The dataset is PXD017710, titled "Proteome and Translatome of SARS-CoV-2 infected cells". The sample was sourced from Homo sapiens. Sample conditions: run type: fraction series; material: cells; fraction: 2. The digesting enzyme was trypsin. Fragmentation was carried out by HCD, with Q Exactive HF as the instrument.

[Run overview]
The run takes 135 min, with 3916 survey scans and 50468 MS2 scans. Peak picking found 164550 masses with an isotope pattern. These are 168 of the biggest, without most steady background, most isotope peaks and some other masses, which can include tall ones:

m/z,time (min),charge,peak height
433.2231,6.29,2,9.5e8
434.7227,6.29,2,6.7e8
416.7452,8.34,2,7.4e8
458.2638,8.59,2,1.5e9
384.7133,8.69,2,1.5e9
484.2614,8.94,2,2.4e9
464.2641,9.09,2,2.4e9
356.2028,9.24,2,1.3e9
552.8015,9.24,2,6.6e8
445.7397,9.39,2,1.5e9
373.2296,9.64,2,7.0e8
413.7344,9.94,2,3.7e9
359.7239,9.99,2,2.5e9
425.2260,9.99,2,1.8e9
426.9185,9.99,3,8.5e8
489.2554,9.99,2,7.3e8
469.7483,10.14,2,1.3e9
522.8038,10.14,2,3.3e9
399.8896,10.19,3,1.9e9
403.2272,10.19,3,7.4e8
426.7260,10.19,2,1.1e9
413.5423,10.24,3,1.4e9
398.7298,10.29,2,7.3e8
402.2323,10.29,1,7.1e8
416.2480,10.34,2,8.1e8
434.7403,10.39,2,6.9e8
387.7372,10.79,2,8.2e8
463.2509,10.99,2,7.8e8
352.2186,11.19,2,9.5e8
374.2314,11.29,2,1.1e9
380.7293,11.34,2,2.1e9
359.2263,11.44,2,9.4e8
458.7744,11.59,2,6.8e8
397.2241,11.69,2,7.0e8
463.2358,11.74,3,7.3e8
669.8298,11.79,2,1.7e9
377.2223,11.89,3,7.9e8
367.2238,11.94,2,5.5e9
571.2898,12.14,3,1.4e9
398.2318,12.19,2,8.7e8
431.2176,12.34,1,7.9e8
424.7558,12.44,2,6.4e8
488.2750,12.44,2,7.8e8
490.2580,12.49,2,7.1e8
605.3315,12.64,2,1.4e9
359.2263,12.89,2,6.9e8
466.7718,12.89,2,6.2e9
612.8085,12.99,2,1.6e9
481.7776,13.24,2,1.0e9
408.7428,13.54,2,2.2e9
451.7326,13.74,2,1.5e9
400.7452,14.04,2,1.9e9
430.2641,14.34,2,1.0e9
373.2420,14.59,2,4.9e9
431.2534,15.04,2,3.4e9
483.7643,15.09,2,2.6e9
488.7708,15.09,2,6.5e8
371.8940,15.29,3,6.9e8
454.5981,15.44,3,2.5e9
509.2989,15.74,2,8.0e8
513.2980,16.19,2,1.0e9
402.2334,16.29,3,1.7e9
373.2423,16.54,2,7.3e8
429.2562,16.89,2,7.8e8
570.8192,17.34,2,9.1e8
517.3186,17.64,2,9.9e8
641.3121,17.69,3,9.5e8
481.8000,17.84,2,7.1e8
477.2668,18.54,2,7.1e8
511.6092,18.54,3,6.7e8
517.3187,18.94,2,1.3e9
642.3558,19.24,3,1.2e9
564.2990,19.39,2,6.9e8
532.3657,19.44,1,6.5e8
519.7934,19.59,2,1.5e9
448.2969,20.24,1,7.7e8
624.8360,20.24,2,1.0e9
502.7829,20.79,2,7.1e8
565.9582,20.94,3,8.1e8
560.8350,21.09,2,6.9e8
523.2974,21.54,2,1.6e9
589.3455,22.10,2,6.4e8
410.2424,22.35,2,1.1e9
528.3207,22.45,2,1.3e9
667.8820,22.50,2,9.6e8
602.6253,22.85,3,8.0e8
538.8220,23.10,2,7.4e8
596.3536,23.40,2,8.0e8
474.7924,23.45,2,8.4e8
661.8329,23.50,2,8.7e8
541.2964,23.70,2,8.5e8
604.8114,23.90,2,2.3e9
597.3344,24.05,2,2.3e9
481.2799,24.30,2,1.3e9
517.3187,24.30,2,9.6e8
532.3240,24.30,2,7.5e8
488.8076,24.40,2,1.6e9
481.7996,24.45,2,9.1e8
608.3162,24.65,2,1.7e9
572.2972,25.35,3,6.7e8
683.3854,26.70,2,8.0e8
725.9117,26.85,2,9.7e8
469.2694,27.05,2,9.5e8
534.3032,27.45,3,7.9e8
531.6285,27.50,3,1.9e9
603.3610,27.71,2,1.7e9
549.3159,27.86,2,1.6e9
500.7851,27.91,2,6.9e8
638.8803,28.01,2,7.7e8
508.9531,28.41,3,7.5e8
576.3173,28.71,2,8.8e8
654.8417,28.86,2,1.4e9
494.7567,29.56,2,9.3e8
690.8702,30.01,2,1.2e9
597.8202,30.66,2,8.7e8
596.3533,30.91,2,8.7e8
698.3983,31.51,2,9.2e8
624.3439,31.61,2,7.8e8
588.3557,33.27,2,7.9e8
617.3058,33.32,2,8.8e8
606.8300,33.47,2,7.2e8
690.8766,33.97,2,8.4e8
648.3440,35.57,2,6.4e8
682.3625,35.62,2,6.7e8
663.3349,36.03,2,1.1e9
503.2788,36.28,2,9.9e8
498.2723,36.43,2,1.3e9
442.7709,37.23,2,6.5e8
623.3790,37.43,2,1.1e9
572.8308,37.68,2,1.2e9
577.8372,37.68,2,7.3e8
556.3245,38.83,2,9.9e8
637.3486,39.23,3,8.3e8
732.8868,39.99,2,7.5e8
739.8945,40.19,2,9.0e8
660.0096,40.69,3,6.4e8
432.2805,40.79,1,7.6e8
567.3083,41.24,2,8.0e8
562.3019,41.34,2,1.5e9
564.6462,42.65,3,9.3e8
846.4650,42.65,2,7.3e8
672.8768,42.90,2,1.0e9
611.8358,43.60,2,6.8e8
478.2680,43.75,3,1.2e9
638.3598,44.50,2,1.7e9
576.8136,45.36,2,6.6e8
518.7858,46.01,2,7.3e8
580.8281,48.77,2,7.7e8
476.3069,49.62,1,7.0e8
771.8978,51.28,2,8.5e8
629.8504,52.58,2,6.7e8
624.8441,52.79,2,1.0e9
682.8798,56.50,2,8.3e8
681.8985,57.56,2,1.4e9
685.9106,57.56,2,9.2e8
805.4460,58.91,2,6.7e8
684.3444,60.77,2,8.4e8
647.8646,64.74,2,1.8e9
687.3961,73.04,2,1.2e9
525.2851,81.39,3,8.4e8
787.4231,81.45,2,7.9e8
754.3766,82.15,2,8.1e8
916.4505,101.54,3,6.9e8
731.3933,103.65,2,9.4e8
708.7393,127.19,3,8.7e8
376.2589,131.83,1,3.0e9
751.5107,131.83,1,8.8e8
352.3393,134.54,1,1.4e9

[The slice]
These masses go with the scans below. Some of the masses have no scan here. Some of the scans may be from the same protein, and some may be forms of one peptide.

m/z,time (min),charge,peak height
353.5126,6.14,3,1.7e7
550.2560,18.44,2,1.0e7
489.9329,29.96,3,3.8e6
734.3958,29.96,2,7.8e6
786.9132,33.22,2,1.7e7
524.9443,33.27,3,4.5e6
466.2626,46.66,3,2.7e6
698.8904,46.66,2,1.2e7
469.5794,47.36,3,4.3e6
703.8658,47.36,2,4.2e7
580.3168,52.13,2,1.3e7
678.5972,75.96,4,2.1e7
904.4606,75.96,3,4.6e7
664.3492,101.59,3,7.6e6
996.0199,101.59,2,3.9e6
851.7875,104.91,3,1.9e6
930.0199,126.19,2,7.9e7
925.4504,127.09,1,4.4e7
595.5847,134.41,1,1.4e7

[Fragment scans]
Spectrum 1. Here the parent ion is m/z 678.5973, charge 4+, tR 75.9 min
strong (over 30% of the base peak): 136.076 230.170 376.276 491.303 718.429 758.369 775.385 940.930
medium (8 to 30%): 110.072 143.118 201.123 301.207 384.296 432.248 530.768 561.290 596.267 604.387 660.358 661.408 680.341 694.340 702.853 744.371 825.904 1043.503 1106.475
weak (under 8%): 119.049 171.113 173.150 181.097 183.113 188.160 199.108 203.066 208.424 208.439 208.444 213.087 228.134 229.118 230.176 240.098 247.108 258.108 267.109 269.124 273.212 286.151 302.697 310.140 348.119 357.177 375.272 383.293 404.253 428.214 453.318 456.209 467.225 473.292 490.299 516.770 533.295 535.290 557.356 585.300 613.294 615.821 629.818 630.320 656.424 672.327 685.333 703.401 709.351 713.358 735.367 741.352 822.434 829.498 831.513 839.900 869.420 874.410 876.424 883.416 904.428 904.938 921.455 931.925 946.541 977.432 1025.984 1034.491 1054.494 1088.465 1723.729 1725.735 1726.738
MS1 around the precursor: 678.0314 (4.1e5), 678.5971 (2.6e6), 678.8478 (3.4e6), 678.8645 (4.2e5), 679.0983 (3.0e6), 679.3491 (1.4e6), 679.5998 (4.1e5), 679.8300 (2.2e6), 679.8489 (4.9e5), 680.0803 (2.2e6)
Proposed sequence: (+229.16)-AMEVDERPTEQYSDIGGLDK(+229.16), probability 99%
Source protein: 26S proteasome regulatory subunit 6A (PSMC3, P17980)
Peak labels: 136.076 imm Y; 143.118 internal IG-CO; 171.113 internal IG; 181.097 internal PT-H2O; 199.108 internal PT; 201.123 internal EV-CO; 203.066 internal SD; 228.134 internal IGG; 229.118 internal EV; 230.170 tag ion; 240.098 internal EQ-H2O; 258.108 internal EQ; 273.212 a1; 286.151 internal ER; 301.207 b1; 302.697 y3^2; 376.276 y1; 404.253 a2; 432.248 b2; 456.209 internal PTEQ; 473.292 y2-H2O; 491.303 y2; 530.768 b7^2; 533.295 a3; 561.290 b3; 604.387 y3; 629.818 b9^2; 630.320 b9^2+i; 660.358 b4; 661.408 y4; 685.333 b10-H2O^2; 694.340 b10^2; 718.429 y5; 758.369 b11^2; 775.385 b5; 831.513 y6; 839.900 b12^2; 874.410 b13-H2O^2; 883.416 b13^2; 904.428 b6; 931.925 b14-H2O^2; 940.930 b14^2; 946.541 y7; 1025.984 b16^2; 1043.503 b7-NH3; 1054.494 b17^2

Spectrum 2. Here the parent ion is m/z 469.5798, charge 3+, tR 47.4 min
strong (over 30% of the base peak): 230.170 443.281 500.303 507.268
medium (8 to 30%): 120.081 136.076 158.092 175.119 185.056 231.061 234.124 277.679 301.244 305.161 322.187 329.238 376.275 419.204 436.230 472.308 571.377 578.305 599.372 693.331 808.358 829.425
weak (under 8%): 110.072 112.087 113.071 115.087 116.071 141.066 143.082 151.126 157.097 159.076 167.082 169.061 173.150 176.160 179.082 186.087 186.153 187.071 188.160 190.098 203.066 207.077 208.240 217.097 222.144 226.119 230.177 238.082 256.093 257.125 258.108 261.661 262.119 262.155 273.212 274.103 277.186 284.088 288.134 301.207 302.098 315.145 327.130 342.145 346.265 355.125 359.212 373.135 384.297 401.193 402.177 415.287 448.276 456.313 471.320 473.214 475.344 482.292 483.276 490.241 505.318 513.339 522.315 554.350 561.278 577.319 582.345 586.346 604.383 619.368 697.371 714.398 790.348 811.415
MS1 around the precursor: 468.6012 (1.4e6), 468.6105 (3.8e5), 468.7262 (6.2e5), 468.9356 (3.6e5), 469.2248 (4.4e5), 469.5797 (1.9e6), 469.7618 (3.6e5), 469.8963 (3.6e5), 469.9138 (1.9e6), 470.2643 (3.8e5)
Proposed sequence: (+229.16)-VNGVDDAANFR, probability 99%
Source protein: Unconventional myosin-Ib (MYO1B, O43795)
Peak labels: 112.087 imm R-NH3; 115.087 internal AA-CO; 120.081 imm F; 143.082 internal AA; 157.097 internal GV; 158.092 y1-NH3; 159.076 internal DA-CO; 175.119 y1; 186.087 internal AN; 187.071 internal DA; 203.066 internal DD-CO; 230.170 tag ion; 231.061 internal DD; 234.124 internal NF-CO; 257.125 internal AAN; 258.108 internal DAA; 262.119 internal NF; 301.244 a1; 302.098 internal DDA; 305.161 y2-NH3; 322.187 y2; 329.238 b1; 373.135 internal DDAA; 415.287 a2; 419.204 y3-NH3; 436.230 y3; 443.281 b2; 472.308 a3; 482.292 b3-H2O; 483.276 b3-NH3; 490.241 y4-NH3; 500.303 b3; 507.268 y4; 561.278 y5-NH3; 571.377 a4; 578.305 y5; 582.345 b4-NH3; 599.372 b4; 693.331 y6; 697.371 b5-NH3; 714.398 b5; 790.348 y7-H2O; 808.358 y7; 811.415 b6-H2O; 829.425 b6

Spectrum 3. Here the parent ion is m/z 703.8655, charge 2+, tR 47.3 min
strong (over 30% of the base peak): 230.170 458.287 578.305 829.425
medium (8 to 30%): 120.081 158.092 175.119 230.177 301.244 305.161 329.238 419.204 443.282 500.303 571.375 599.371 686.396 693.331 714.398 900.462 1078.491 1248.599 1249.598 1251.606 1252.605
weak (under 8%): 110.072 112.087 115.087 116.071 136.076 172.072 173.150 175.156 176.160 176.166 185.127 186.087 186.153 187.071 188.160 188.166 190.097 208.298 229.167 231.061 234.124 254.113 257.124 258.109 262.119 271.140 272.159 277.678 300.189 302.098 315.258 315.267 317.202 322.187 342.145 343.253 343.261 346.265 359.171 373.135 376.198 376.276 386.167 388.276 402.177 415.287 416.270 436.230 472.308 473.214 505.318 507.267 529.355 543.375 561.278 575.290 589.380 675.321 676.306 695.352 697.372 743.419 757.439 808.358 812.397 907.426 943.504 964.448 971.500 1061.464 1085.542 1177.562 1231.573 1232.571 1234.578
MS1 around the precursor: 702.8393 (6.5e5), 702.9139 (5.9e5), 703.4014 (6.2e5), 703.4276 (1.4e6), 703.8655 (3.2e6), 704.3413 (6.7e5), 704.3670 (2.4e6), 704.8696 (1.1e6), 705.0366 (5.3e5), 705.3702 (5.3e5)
The same neutral mass as scan 2, in a different charge state and at about the same time. Shared peaks include that scan's b6, y1, y2, y3, y4, y5, y6 and y7.
Proposed sequence: (+229.16)-VNGVDDAANFR, probability 99%
Source protein: Unconventional myosin-Ib (MYO1B, O43795)
Peak labels: 112.087 imm R-NH3; 120.081 imm F; 158.092 y1-NH3; 172.072 internal NG; 175.119 y1; 186.087 internal AN; 187.071 internal DA; 230.170 tag ion; 231.061 internal DD; 234.124 internal NF-CO; 257.124 internal AAN; 258.109 internal DAA; 262.119 internal NF; 271.140 internal NGV; 301.244 a1; 302.098 internal DDA; 305.161 y2-NH3; 322.187 y2; 329.238 b1; 373.135 internal DDAA; 386.167 internal NGVD; 415.287 a2; 419.204 y3-NH3; 436.230 y3; 443.282 b2; 472.308 a3; 500.303 b3; 507.267 y4; 561.278 y5-NH3; 571.375 a4; 578.305 y5; 599.371 b4; 675.321 y6-H2O; 676.306 y6-NH3; 693.331 y6; 695.352 precursor-NH3^2; 697.372 b5-NH3; 714.398 b5; 808.358 y7; 812.397 b6-NH3; 829.425 b6; 900.462 b7; 907.426 y8; 943.504 a8; 964.448 y9; 971.500 b8; 1061.464 y10-NH3; 1078.491 y10; 1085.542 b9

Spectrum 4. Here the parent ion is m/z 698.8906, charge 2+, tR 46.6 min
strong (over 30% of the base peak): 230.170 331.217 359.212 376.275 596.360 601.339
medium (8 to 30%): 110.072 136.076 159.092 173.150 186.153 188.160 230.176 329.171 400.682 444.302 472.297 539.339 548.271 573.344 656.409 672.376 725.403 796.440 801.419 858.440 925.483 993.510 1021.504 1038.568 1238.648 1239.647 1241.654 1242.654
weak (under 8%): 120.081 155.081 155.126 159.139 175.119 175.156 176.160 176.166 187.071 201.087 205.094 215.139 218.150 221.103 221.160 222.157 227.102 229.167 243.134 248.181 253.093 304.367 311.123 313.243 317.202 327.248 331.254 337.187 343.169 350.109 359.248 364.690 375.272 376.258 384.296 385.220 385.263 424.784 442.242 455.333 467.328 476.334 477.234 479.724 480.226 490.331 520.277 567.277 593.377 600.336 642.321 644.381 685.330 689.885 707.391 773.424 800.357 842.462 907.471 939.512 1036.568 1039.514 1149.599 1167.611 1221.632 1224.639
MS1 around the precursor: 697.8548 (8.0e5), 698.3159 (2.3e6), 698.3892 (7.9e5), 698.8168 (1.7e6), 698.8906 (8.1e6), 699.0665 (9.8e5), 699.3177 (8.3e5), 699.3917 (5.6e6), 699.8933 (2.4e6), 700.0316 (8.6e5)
Proposed sequence: (+229.16)-ELEAEGYK(+229.16), probability 99%
Source protein: Bifunctional polynucleotide phosphatase/kinase (PNKP, Q96T60)
Peak labels: 136.076 imm Y; 187.071 internal EG; 201.087 internal EA; 215.139 internal LE-CO; 230.170 tag ion; 243.134 internal LE; 331.217 a1; 359.212 b1; 359.248 y1-NH3; 376.275 y1; 444.302 a2; 472.297 b2; 539.339 y2; 573.344 a3; 596.360 y3; 601.339 b3; 644.381 a4; 672.376 b4; 689.885 precursor-H2O^2; 707.391 y4-H2O; 725.403 y4; 773.424 a5; 796.440 y5; 801.419 b5; 858.440 b6; 907.471 y6-H2O; 925.483 y6; 993.510 a7; 1021.504 b7; 1038.568 y7

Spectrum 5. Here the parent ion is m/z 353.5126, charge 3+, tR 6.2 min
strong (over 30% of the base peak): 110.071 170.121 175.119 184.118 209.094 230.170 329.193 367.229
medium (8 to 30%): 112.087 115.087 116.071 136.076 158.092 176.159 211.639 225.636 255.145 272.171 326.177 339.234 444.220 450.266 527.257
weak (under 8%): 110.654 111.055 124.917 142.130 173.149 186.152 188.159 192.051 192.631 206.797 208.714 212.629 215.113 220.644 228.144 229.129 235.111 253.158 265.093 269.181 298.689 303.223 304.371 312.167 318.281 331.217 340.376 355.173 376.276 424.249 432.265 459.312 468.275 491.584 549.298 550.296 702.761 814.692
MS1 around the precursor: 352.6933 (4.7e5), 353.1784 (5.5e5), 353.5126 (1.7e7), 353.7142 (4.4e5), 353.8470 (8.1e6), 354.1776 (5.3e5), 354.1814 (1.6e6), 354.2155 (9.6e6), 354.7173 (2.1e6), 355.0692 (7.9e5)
Proposed sequence: (+229.16)-HTM(+15.99)DGPR, probability 99%
Source protein: Heparan sulfate 2-O-sulfotransferase 1 (HS2ST1, Q7LGA3)
Peak labels: 110.071 imm H; 112.087 imm R-NH3; 158.092 y1-NH3; 175.119 y1; 184.118 b1^2; 225.636 b2-H2O^2; 230.170 tag ion; 255.145 y2-NH3; 272.171 y2; 312.167 y3-NH3; 329.193 y3; 339.234 a1; 367.229 b1; 444.220 y4; 450.266 b2-H2O; 468.275 b2; 527.257 y5-CH4SO

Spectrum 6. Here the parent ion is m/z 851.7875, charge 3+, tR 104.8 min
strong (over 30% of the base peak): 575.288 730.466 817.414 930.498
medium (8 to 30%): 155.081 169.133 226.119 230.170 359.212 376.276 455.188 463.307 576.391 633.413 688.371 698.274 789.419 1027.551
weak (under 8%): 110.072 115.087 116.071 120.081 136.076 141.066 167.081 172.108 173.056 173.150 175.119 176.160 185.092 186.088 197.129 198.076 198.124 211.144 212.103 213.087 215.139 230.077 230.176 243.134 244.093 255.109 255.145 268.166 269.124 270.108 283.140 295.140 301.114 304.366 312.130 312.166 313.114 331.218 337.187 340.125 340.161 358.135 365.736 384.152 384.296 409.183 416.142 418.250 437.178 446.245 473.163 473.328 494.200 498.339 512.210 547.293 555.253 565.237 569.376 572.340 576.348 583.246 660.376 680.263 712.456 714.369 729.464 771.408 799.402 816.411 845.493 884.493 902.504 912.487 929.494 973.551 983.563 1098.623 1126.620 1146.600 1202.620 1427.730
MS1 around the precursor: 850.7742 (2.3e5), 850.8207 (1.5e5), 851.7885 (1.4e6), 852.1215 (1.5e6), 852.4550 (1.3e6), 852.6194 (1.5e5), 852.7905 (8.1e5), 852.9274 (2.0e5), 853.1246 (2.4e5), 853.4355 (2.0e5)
Proposed sequence: (+229.16)-ESELELPVPGAGGDGADPGLSK(+229.16), probability 99%
Source protein: Isoform 6 of RNA binding protein fox-1 homolog 2 (RBFOX2, O43251-6)
Peak labels: 155.081 internal PG; 169.133 internal PV-CO; 173.056 internal GD; 185.092 internal DP-CO; 186.088 internal GAG; 197.129 internal PV; 211.144 internal LP; 213.087 internal DP; 215.139 internal EL-CO; 226.119 internal PGA; 230.077 internal GGD; 230.170 tag ion; 243.134 internal EL; 244.093 internal DGA; 268.166 internal PGL; 270.108 internal DPG; 283.140 internal PGAG; 301.114 internal AGGD; 331.218 a1; 340.161 internal PGAGG; 359.212 b1; 365.736 y5^2; 376.276 y1; 418.250 a2; 446.245 b2; 455.188 internal PGAGGD; 463.307 y2; 547.293 a3; 575.288 b3; 576.391 y3; 633.413 y4; 660.376 a4; 688.371 b4; 712.456 y5-H2O; 714.369 y14^2; 730.466 y5; 789.419 a5; 799.402 b5-H2O; 817.414 b5; 845.493 y6; 902.504 a6; 912.487 b6-H2O; 930.498 b6; 973.551 y8; 1027.551 b7; 1098.623 a8; 1126.620 b8; 1202.620 y11; 1427.730 y14

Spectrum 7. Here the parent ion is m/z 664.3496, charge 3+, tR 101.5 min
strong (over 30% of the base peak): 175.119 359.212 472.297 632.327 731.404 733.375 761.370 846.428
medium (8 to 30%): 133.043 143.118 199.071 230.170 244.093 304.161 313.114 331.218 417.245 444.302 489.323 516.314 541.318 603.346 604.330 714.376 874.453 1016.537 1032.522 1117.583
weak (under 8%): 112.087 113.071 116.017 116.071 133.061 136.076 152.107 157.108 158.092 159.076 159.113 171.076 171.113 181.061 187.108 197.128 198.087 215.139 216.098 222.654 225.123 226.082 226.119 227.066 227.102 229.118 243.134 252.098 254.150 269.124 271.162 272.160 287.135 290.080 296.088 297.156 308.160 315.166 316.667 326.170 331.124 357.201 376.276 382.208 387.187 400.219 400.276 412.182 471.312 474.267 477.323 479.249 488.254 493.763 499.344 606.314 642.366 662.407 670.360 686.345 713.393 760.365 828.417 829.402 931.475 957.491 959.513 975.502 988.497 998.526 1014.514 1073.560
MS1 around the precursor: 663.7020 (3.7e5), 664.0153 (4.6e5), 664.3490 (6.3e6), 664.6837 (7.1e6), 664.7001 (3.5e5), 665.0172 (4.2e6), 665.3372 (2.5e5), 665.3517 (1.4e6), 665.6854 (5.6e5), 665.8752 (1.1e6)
Proposed sequence: (+229.16)-EIC(+57.02)ELTGIDQSVLER, probability 99%
Source protein: Unconventional myosin-Ib (MYO1B, O43795)
Peak labels: 112.087 imm R-NH3; 133.043 imm C(cam); 143.118 internal GI-CO; 157.108 y1-H2O; 158.092 y1-NH3; 159.076 internal TG; 159.113 internal SV-CO; 171.113 internal GI; 175.119 y1; 187.108 internal SV; 197.128 internal LT-H2O; 198.087 internal QS-H2O; 215.139 internal LT; 216.098 internal QS; 225.123 internal EL-H2O; 229.118 internal ID; 230.170 tag ion; 243.134 internal EL; 244.093 internal DQ; 254.150 internal LTG-H2O; 272.160 internal LTG; 287.135 y2-NH3; 290.080 internal C(+57.02)E; 297.156 internal QSV-H2O; 304.161 y2; 313.114 internal DQS-H2O; 315.166 internal QSV; 331.124 internal DQS; 331.218 a1; 357.201 y6-H2O^2; 359.212 b1; 387.187 internal TGID; 400.219 y3-NH3; 417.245 y3; 444.302 a2; 472.297 b2; 516.314 y4; 603.346 y5; 604.330 a3; 632.327 b3; 713.393 y6-H2O; 714.376 y6-NH3; 731.404 y6; 733.375 a4; 761.370 b4; 828.417 y7-H2O; 829.402 y7-NH3; 846.428 y7; 874.453 b5; 957.491 b6-H2O; 959.513 y8; 975.502 b6; 998.526 y9-H2O; 1014.514 b7-H2O; 1016.537 y9; 1032.522 b7; 1117.583 y10

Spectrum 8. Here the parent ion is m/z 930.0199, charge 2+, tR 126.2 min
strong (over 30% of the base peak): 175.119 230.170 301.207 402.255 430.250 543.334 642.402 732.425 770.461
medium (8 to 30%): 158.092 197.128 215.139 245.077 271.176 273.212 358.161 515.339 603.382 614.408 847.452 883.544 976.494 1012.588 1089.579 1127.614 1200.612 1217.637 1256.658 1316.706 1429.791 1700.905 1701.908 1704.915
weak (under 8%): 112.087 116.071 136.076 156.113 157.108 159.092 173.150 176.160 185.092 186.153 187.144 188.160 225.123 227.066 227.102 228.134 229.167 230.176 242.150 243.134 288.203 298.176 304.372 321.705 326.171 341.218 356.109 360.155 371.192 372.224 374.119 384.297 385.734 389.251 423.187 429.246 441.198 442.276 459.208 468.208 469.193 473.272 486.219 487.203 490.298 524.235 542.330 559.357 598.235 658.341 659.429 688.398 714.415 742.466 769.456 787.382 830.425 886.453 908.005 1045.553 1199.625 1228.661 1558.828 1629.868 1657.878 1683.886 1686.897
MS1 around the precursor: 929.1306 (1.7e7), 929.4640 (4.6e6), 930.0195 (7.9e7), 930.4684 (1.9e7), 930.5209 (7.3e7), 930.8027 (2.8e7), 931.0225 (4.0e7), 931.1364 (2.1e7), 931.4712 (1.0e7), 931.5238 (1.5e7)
Proposed sequence: (+229.16)-AELVQLEDEITTLR, probability 99%
Source protein: Tumor protein D53 (TPD52L1, Q16890)
Peak labels: 112.087 imm R-NH3; 157.108 y1-H2O; 158.092 y1-NH3; 175.119 y1; 187.144 internal IT-CO; 197.128 internal IT-H2O; 215.139 internal IT; 225.123 internal EL-H2O; 227.066 internal ED-H2O; 228.134 internal VQ; 230.170 tag ion; 242.150 internal QL; 243.134 internal EL; 245.077 internal ED; 271.176 y2-NH3; 273.212 a1; 288.203 y2; 301.207 b1; 341.218 internal LVQ; 356.109 internal EDE-H2O; 358.161 internal LED; 371.192 internal QLE; 372.224 y3-NH3; 374.119 internal EDE; 389.251 y3; 402.255 a2; 430.250 b2; 459.208 internal DEIT; 473.272 y4-NH3; 486.219 internal QLED; 487.203 internal LEDE; 490.298 y4; 515.339 a3; 543.334 b3; 603.382 y5; 614.408 a4; 642.402 b4; 714.415 y6-H2O; 732.425 y6; 742.466 a5; 770.461 b5; 830.425 y7-NH3; 847.452 y7; 883.544 b6; 976.494 y8; 1012.588 b7; 1089.579 y9; 1127.614 b8; 1199.625 y10-H2O; 1200.612 y10-NH3; 1217.637 y10; 1228.661 a9; 1256.658 b9; 1316.706 y11; 1429.791 y12; 1558.828 y13

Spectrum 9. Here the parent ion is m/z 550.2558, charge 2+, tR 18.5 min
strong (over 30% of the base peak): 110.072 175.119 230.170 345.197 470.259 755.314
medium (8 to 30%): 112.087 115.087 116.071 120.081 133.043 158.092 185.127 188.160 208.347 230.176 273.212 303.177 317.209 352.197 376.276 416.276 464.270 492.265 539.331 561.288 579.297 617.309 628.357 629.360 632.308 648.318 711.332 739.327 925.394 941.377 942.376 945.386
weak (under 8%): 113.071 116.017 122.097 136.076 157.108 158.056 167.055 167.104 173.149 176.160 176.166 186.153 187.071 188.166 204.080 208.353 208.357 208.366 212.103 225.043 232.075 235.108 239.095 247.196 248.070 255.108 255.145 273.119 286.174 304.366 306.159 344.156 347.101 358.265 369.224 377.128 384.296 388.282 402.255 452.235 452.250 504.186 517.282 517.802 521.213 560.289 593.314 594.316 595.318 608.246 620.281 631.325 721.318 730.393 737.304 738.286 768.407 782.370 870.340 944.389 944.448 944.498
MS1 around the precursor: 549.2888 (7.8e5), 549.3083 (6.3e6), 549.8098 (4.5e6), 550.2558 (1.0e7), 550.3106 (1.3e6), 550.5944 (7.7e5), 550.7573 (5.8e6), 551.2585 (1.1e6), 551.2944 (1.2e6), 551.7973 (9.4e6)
Proposed sequence: (+229.16)-DFSC(+57.02)ADR, probability 99%
Source protein: Bifunctional polynucleotide phosphatase/kinase (PNKP, Q96T60)
Peak labels: 112.087 imm R-NH3; 120.081 imm F; 133.043 imm C(cam); 157.108 y1-H2O; 158.092 y1-NH3; 175.119 y1; 230.170 tag ion; 273.119 y2-NH3; 344.156 y3-NH3; 345.197 b1; 347.101 internal C(+57.02)AD; 464.270 a2; 492.265 b2; 504.186 y4-NH3; 521.213 y4; 561.288 b3-H2O; 579.297 b3; 608.246 y5; 711.332 a4; 721.318 b4-H2O; 737.304 y6-H2O; 738.286 y6-NH3; 739.327 b4; 755.314 y6; 925.394 b6

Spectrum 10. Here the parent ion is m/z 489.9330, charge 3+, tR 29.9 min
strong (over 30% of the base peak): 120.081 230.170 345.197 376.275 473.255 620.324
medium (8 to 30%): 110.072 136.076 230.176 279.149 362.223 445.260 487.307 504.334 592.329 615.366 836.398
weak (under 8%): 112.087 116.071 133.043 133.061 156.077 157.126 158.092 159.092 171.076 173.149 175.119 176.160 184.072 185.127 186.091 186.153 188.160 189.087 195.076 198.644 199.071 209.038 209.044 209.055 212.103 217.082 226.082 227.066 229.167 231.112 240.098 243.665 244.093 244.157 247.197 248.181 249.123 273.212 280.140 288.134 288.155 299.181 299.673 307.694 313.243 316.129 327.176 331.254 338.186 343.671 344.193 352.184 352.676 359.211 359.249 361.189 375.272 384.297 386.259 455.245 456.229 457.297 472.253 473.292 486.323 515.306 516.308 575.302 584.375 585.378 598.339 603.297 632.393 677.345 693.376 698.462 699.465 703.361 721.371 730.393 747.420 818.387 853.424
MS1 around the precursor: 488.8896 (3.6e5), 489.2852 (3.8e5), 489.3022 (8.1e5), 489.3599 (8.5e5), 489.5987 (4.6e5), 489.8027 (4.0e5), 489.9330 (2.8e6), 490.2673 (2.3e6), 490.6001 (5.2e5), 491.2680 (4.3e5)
Proposed sequence: (+229.16)-DQFTDQQK(+229.16), probability 99%
Source protein: Unconventional myosin-Ib (MYO1B, O43795)
Peak labels: 120.081 imm F; 189.087 internal TD-CO; 199.071 internal TD-H2O; 217.082 internal TD; 230.170 tag ion; 231.112 internal FT-H2O; 244.093 internal DQ; 244.157 y2-NH3^2; 249.123 internal FT; 345.197 b1; 359.249 y1-NH3; 376.275 y1; 445.260 a2; 455.245 b2-H2O; 456.229 b2-NH3; 473.255 b2; 486.323 y2-H2O; 487.307 y2-NH3; 504.334 y2; 592.329 a3; 603.297 b3-NH3; 615.366 y3-NH3; 620.324 b3; 632.393 y3; 693.376 a4; 703.361 b4-H2O; 721.371 b4; 730.393 y4-NH3; 747.420 y4; 818.387 b5-H2O; 836.398 b5

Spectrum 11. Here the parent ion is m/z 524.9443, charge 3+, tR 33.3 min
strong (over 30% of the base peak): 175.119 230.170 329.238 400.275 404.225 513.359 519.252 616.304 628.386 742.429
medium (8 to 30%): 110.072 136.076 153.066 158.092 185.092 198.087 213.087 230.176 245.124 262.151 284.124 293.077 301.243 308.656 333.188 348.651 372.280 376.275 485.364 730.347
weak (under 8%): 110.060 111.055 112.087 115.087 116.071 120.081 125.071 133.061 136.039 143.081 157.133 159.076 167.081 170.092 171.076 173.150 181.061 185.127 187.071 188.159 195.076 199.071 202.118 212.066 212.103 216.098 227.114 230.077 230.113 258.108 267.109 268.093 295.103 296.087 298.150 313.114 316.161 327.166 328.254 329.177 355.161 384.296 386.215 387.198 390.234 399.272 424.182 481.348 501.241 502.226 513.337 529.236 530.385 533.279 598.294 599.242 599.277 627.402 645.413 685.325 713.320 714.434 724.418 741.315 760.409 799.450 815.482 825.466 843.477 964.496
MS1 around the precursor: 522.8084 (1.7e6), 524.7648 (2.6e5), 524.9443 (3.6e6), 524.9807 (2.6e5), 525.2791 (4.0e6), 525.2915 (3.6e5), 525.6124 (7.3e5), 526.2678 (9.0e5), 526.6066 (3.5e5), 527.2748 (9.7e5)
Proposed sequence: (+229.16)-VAIDNTNPDAASR, probability 99%
Source protein: Bifunctional polynucleotide phosphatase/kinase (PNKP, Q96T60)
Peak labels: 112.087 imm R-NH3; 115.087 internal AA-CO; 143.081 internal AA; 157.133 internal AI-CO; 158.092 y1-NH3; 159.076 internal AS; 175.119 y1; 185.092 internal PD-CO; 185.127 internal AI; 187.071 internal DA; 198.087 internal NT-H2O; 212.103 internal NP; 213.087 internal PD; 216.098 internal NT; 230.077 internal DN; 230.113 internal AAS; 230.170 tag ion; 245.124 y2-NH3; 258.108 internal DAA; 262.151 y2; 284.124 internal PDA; 301.243 a1; 308.656 y6^2; 316.161 y3-NH3; 329.238 b1; 333.188 y3; 355.161 internal PDAA; 372.280 a2; 386.215 y4-H2O; 387.198 y4-NH3; 400.275 b2; 404.225 y4; 485.364 a3; 501.241 y5-H2O; 502.226 y5-NH3; 513.359 b3; 519.252 y5; 598.294 y6-H2O; 599.277 y6-NH3; 616.304 y6; 628.386 b4; 713.320 y7-NH3; 714.434 a5; 724.418 b5-H2O; 730.347 y7; 742.429 b5; 815.482 a6; 825.466 b6-H2O; 843.477 b6

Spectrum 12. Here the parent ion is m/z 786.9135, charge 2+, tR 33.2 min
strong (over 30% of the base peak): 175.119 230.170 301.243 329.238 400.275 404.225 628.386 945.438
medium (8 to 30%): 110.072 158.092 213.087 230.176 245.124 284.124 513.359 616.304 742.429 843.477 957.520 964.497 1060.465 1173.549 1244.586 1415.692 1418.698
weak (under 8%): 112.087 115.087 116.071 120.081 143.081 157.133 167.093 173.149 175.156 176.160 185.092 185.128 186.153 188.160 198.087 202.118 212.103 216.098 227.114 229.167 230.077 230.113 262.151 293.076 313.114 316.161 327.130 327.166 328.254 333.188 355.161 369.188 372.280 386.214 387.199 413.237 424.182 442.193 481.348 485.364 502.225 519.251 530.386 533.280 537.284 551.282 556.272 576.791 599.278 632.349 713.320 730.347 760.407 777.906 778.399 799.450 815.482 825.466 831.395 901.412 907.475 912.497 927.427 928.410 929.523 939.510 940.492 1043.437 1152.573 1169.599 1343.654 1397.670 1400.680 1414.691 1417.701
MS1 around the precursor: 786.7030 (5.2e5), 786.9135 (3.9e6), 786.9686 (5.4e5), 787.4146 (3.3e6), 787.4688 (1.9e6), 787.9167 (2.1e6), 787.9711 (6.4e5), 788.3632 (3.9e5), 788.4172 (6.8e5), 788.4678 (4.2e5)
Same neutral mass as scan 11, at another charge and at about the same time. Recurring here: that scan's b6, y1, y2, y3, y4, y5, y6 and y7.
Proposed sequence: (+229.16)-VAIDNTNPDAASR, probability 99%
Source protein: Bifunctional polynucleotide phosphatase/kinase (PNKP, Q96T60)
Peak labels: 112.087 imm R-NH3; 115.087 internal AA-CO; 143.081 internal AA; 157.133 internal AI-CO; 158.092 y1-NH3; 175.119 y1; 185.092 internal PD-CO; 185.128 internal AI; 198.087 internal NT-H2O; 212.103 internal NP; 213.087 internal PD; 216.098 internal NT; 230.077 internal DN; 230.113 internal AAS; 230.170 tag ion; 245.124 y2-NH3; 262.151 y2; 284.124 internal PDA; 301.243 a1; 316.161 y3-NH3; 327.130 internal NPD; 329.238 b1; 333.188 y3; 355.161 internal PDAA; 372.280 a2; 386.214 y4-H2O; 387.199 y4-NH3; 400.275 b2; 404.225 y4; 442.193 internal PDAAS; 485.364 a3; 502.225 y5-NH3; 513.359 b3; 519.251 y5; 599.278 y6-NH3; 616.304 y6; 628.386 b4; 713.320 y7-NH3; 730.347 y7; 742.429 b5; 777.906 precursor-H2O^2; 778.399 precursor-NH3^2; 815.482 a6; 825.466 b6-H2O; 831.395 y8; 843.477 b6; 927.427 y9-H2O; 928.410 y9-NH3; 929.523 a7; 939.510 b7-H2O; 940.492 b7-NH3; 945.438 y9; 957.520 b7; 1043.437 y10-NH3; 1060.465 y10; 1152.573 b9-NH3; 1169.599 b9; 1173.549 y11; 1244.586 y12

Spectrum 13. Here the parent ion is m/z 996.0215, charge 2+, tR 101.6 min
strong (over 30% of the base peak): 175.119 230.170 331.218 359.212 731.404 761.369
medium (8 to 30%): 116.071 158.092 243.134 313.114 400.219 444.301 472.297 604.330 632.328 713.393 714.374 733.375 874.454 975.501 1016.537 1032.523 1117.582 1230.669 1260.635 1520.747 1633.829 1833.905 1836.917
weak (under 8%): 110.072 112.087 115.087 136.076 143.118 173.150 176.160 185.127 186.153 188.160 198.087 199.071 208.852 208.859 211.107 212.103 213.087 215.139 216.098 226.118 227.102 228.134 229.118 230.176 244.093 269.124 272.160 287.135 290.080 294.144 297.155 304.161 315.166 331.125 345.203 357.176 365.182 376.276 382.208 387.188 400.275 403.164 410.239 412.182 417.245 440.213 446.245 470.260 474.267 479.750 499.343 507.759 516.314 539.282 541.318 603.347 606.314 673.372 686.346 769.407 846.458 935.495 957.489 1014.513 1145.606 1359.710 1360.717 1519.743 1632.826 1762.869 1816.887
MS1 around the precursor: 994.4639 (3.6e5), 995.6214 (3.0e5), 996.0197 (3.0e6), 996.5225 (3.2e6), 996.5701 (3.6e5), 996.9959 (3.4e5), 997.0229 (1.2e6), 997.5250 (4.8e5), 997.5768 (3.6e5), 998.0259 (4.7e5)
Same neutral mass as scan 7, in a different charge state and at about the same time. Shared peaks include scan 7's y1, y2, y3, y4, y5, y6, y9 and y10.
Proposed sequence: (+229.16)-EIC(+57.02)ELTGIDQSVLER, probability 99%
Source protein: Unconventional myosin-Ib (MYO1B, O43795)
Peak labels: 112.087 imm R-NH3; 158.092 y1-NH3; 175.119 y1; 198.087 internal QS-H2O; 215.139 internal LT; 216.098 internal QS; 229.118 internal ID; 230.170 tag ion; 243.134 internal EL; 244.093 internal DQ; 272.160 internal LTG; 287.135 y2-NH3; 290.080 internal C(+57.02)E; 297.155 internal QSV-H2O; 304.161 y2; 313.114 internal DQS-H2O; 315.166 internal QSV; 331.125 internal DQS; 331.218 a1; 357.176 internal IDQ; 359.212 b1; 387.188 internal TGID; 400.219 y3-NH3; 403.164 internal IC(+57.02)E; 417.245 y3; 444.301 a2; 472.297 b2; 516.314 y4; 603.347 y5; 604.330 a3; 632.328 b3; 713.393 y6-H2O; 714.374 y6-NH3; 731.404 y6; 733.375 a4; 761.369 b4; 846.458 a5; 874.454 b5; 957.489 b6-H2O; 975.501 b6; 1014.513 b7-H2O; 1016.537 y9; 1032.523 b7; 1117.582 y10; 1145.606 b8; 1230.669 y11; 1260.635 b9; 1359.710 y12; 1360.717 y12+i; 1519.743 y13; 1520.747 y13+i; 1632.826 y14; 1633.829 y14+i

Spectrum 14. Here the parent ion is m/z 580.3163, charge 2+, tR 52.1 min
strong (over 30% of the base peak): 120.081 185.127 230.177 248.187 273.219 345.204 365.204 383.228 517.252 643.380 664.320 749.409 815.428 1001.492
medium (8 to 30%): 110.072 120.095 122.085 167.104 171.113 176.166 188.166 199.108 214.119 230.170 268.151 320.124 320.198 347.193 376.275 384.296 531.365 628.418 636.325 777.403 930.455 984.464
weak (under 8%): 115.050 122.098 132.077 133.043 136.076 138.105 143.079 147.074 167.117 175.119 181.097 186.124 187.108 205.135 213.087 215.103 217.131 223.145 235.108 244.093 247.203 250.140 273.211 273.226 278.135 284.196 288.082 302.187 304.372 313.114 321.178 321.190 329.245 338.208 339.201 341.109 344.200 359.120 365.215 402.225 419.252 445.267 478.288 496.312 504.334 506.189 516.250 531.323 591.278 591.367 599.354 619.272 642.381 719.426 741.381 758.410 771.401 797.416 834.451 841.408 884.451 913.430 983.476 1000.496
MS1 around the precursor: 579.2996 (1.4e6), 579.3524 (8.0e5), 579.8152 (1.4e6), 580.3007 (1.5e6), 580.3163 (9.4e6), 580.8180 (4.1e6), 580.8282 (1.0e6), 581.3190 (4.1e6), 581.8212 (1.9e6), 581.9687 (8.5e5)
Proposed sequence: unknown

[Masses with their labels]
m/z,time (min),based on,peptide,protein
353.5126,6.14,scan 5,(+229.16)-HTM(+15.99)DGPR,HS2ST1
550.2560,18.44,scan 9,(+229.16)-DFSC(+57.02)ADR,PNKP
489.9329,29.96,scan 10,(+229.16)-DQFTDQQK(+229.16),MYO1B
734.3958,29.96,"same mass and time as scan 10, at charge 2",(+229.16)-DQFTDQQK(+229.16),MYO1B
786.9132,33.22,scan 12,(+229.16)-VAIDNTNPDAASR,PNKP
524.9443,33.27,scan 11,(+229.16)-VAIDNTNPDAASR,PNKP
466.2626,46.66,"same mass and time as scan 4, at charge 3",(+229.16)-ELEAEGYK(+229.16),PNKP
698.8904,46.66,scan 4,(+229.16)-ELEAEGYK(+229.16),PNKP
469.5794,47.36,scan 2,(+229.16)-VNGVDDAANFR,MYO1B
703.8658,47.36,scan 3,(+229.16)-VNGVDDAANFR,MYO1B
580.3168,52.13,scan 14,unknown,-
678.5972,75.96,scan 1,(+229.16)-AMEVDERPTEQYSDIGGLDK(+229.16),PSMC3
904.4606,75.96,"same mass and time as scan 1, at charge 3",(+229.16)-AMEVDERPTEQYSDIGGLDK(+229.16),PSMC3
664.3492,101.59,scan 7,(+229.16)-EIC(+57.02)ELTGIDQSVLER,MYO1B
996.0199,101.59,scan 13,(+229.16)-EIC(+57.02)ELTGIDQSVLER,MYO1B
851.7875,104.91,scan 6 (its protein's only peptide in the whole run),(+229.16)-ESELELPVPGAGGDGADPGLSK(+229.16),RBFOX2 (rests on one peptide)
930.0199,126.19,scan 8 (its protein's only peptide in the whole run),(+229.16)-AELVQLEDEITTLR,TPD52L1 (rests on one peptide)
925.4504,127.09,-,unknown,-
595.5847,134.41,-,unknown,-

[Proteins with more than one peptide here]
- Scans 2, 3, 7, 10 and 13: 3 peptides of Unconventional myosin-Ib (MYO1B, O43795). These scans cover residues 242-252, 308-322 and 928-935 of its 1136 residues.
- Scans 4, 9, 11 and 12: 3 peptides of Bifunctional polynucleotide phosphatase/kinase (PNKP, Q96T60). These scans cover residues 205-212, 305-311 and 419-431 of its 521 residues.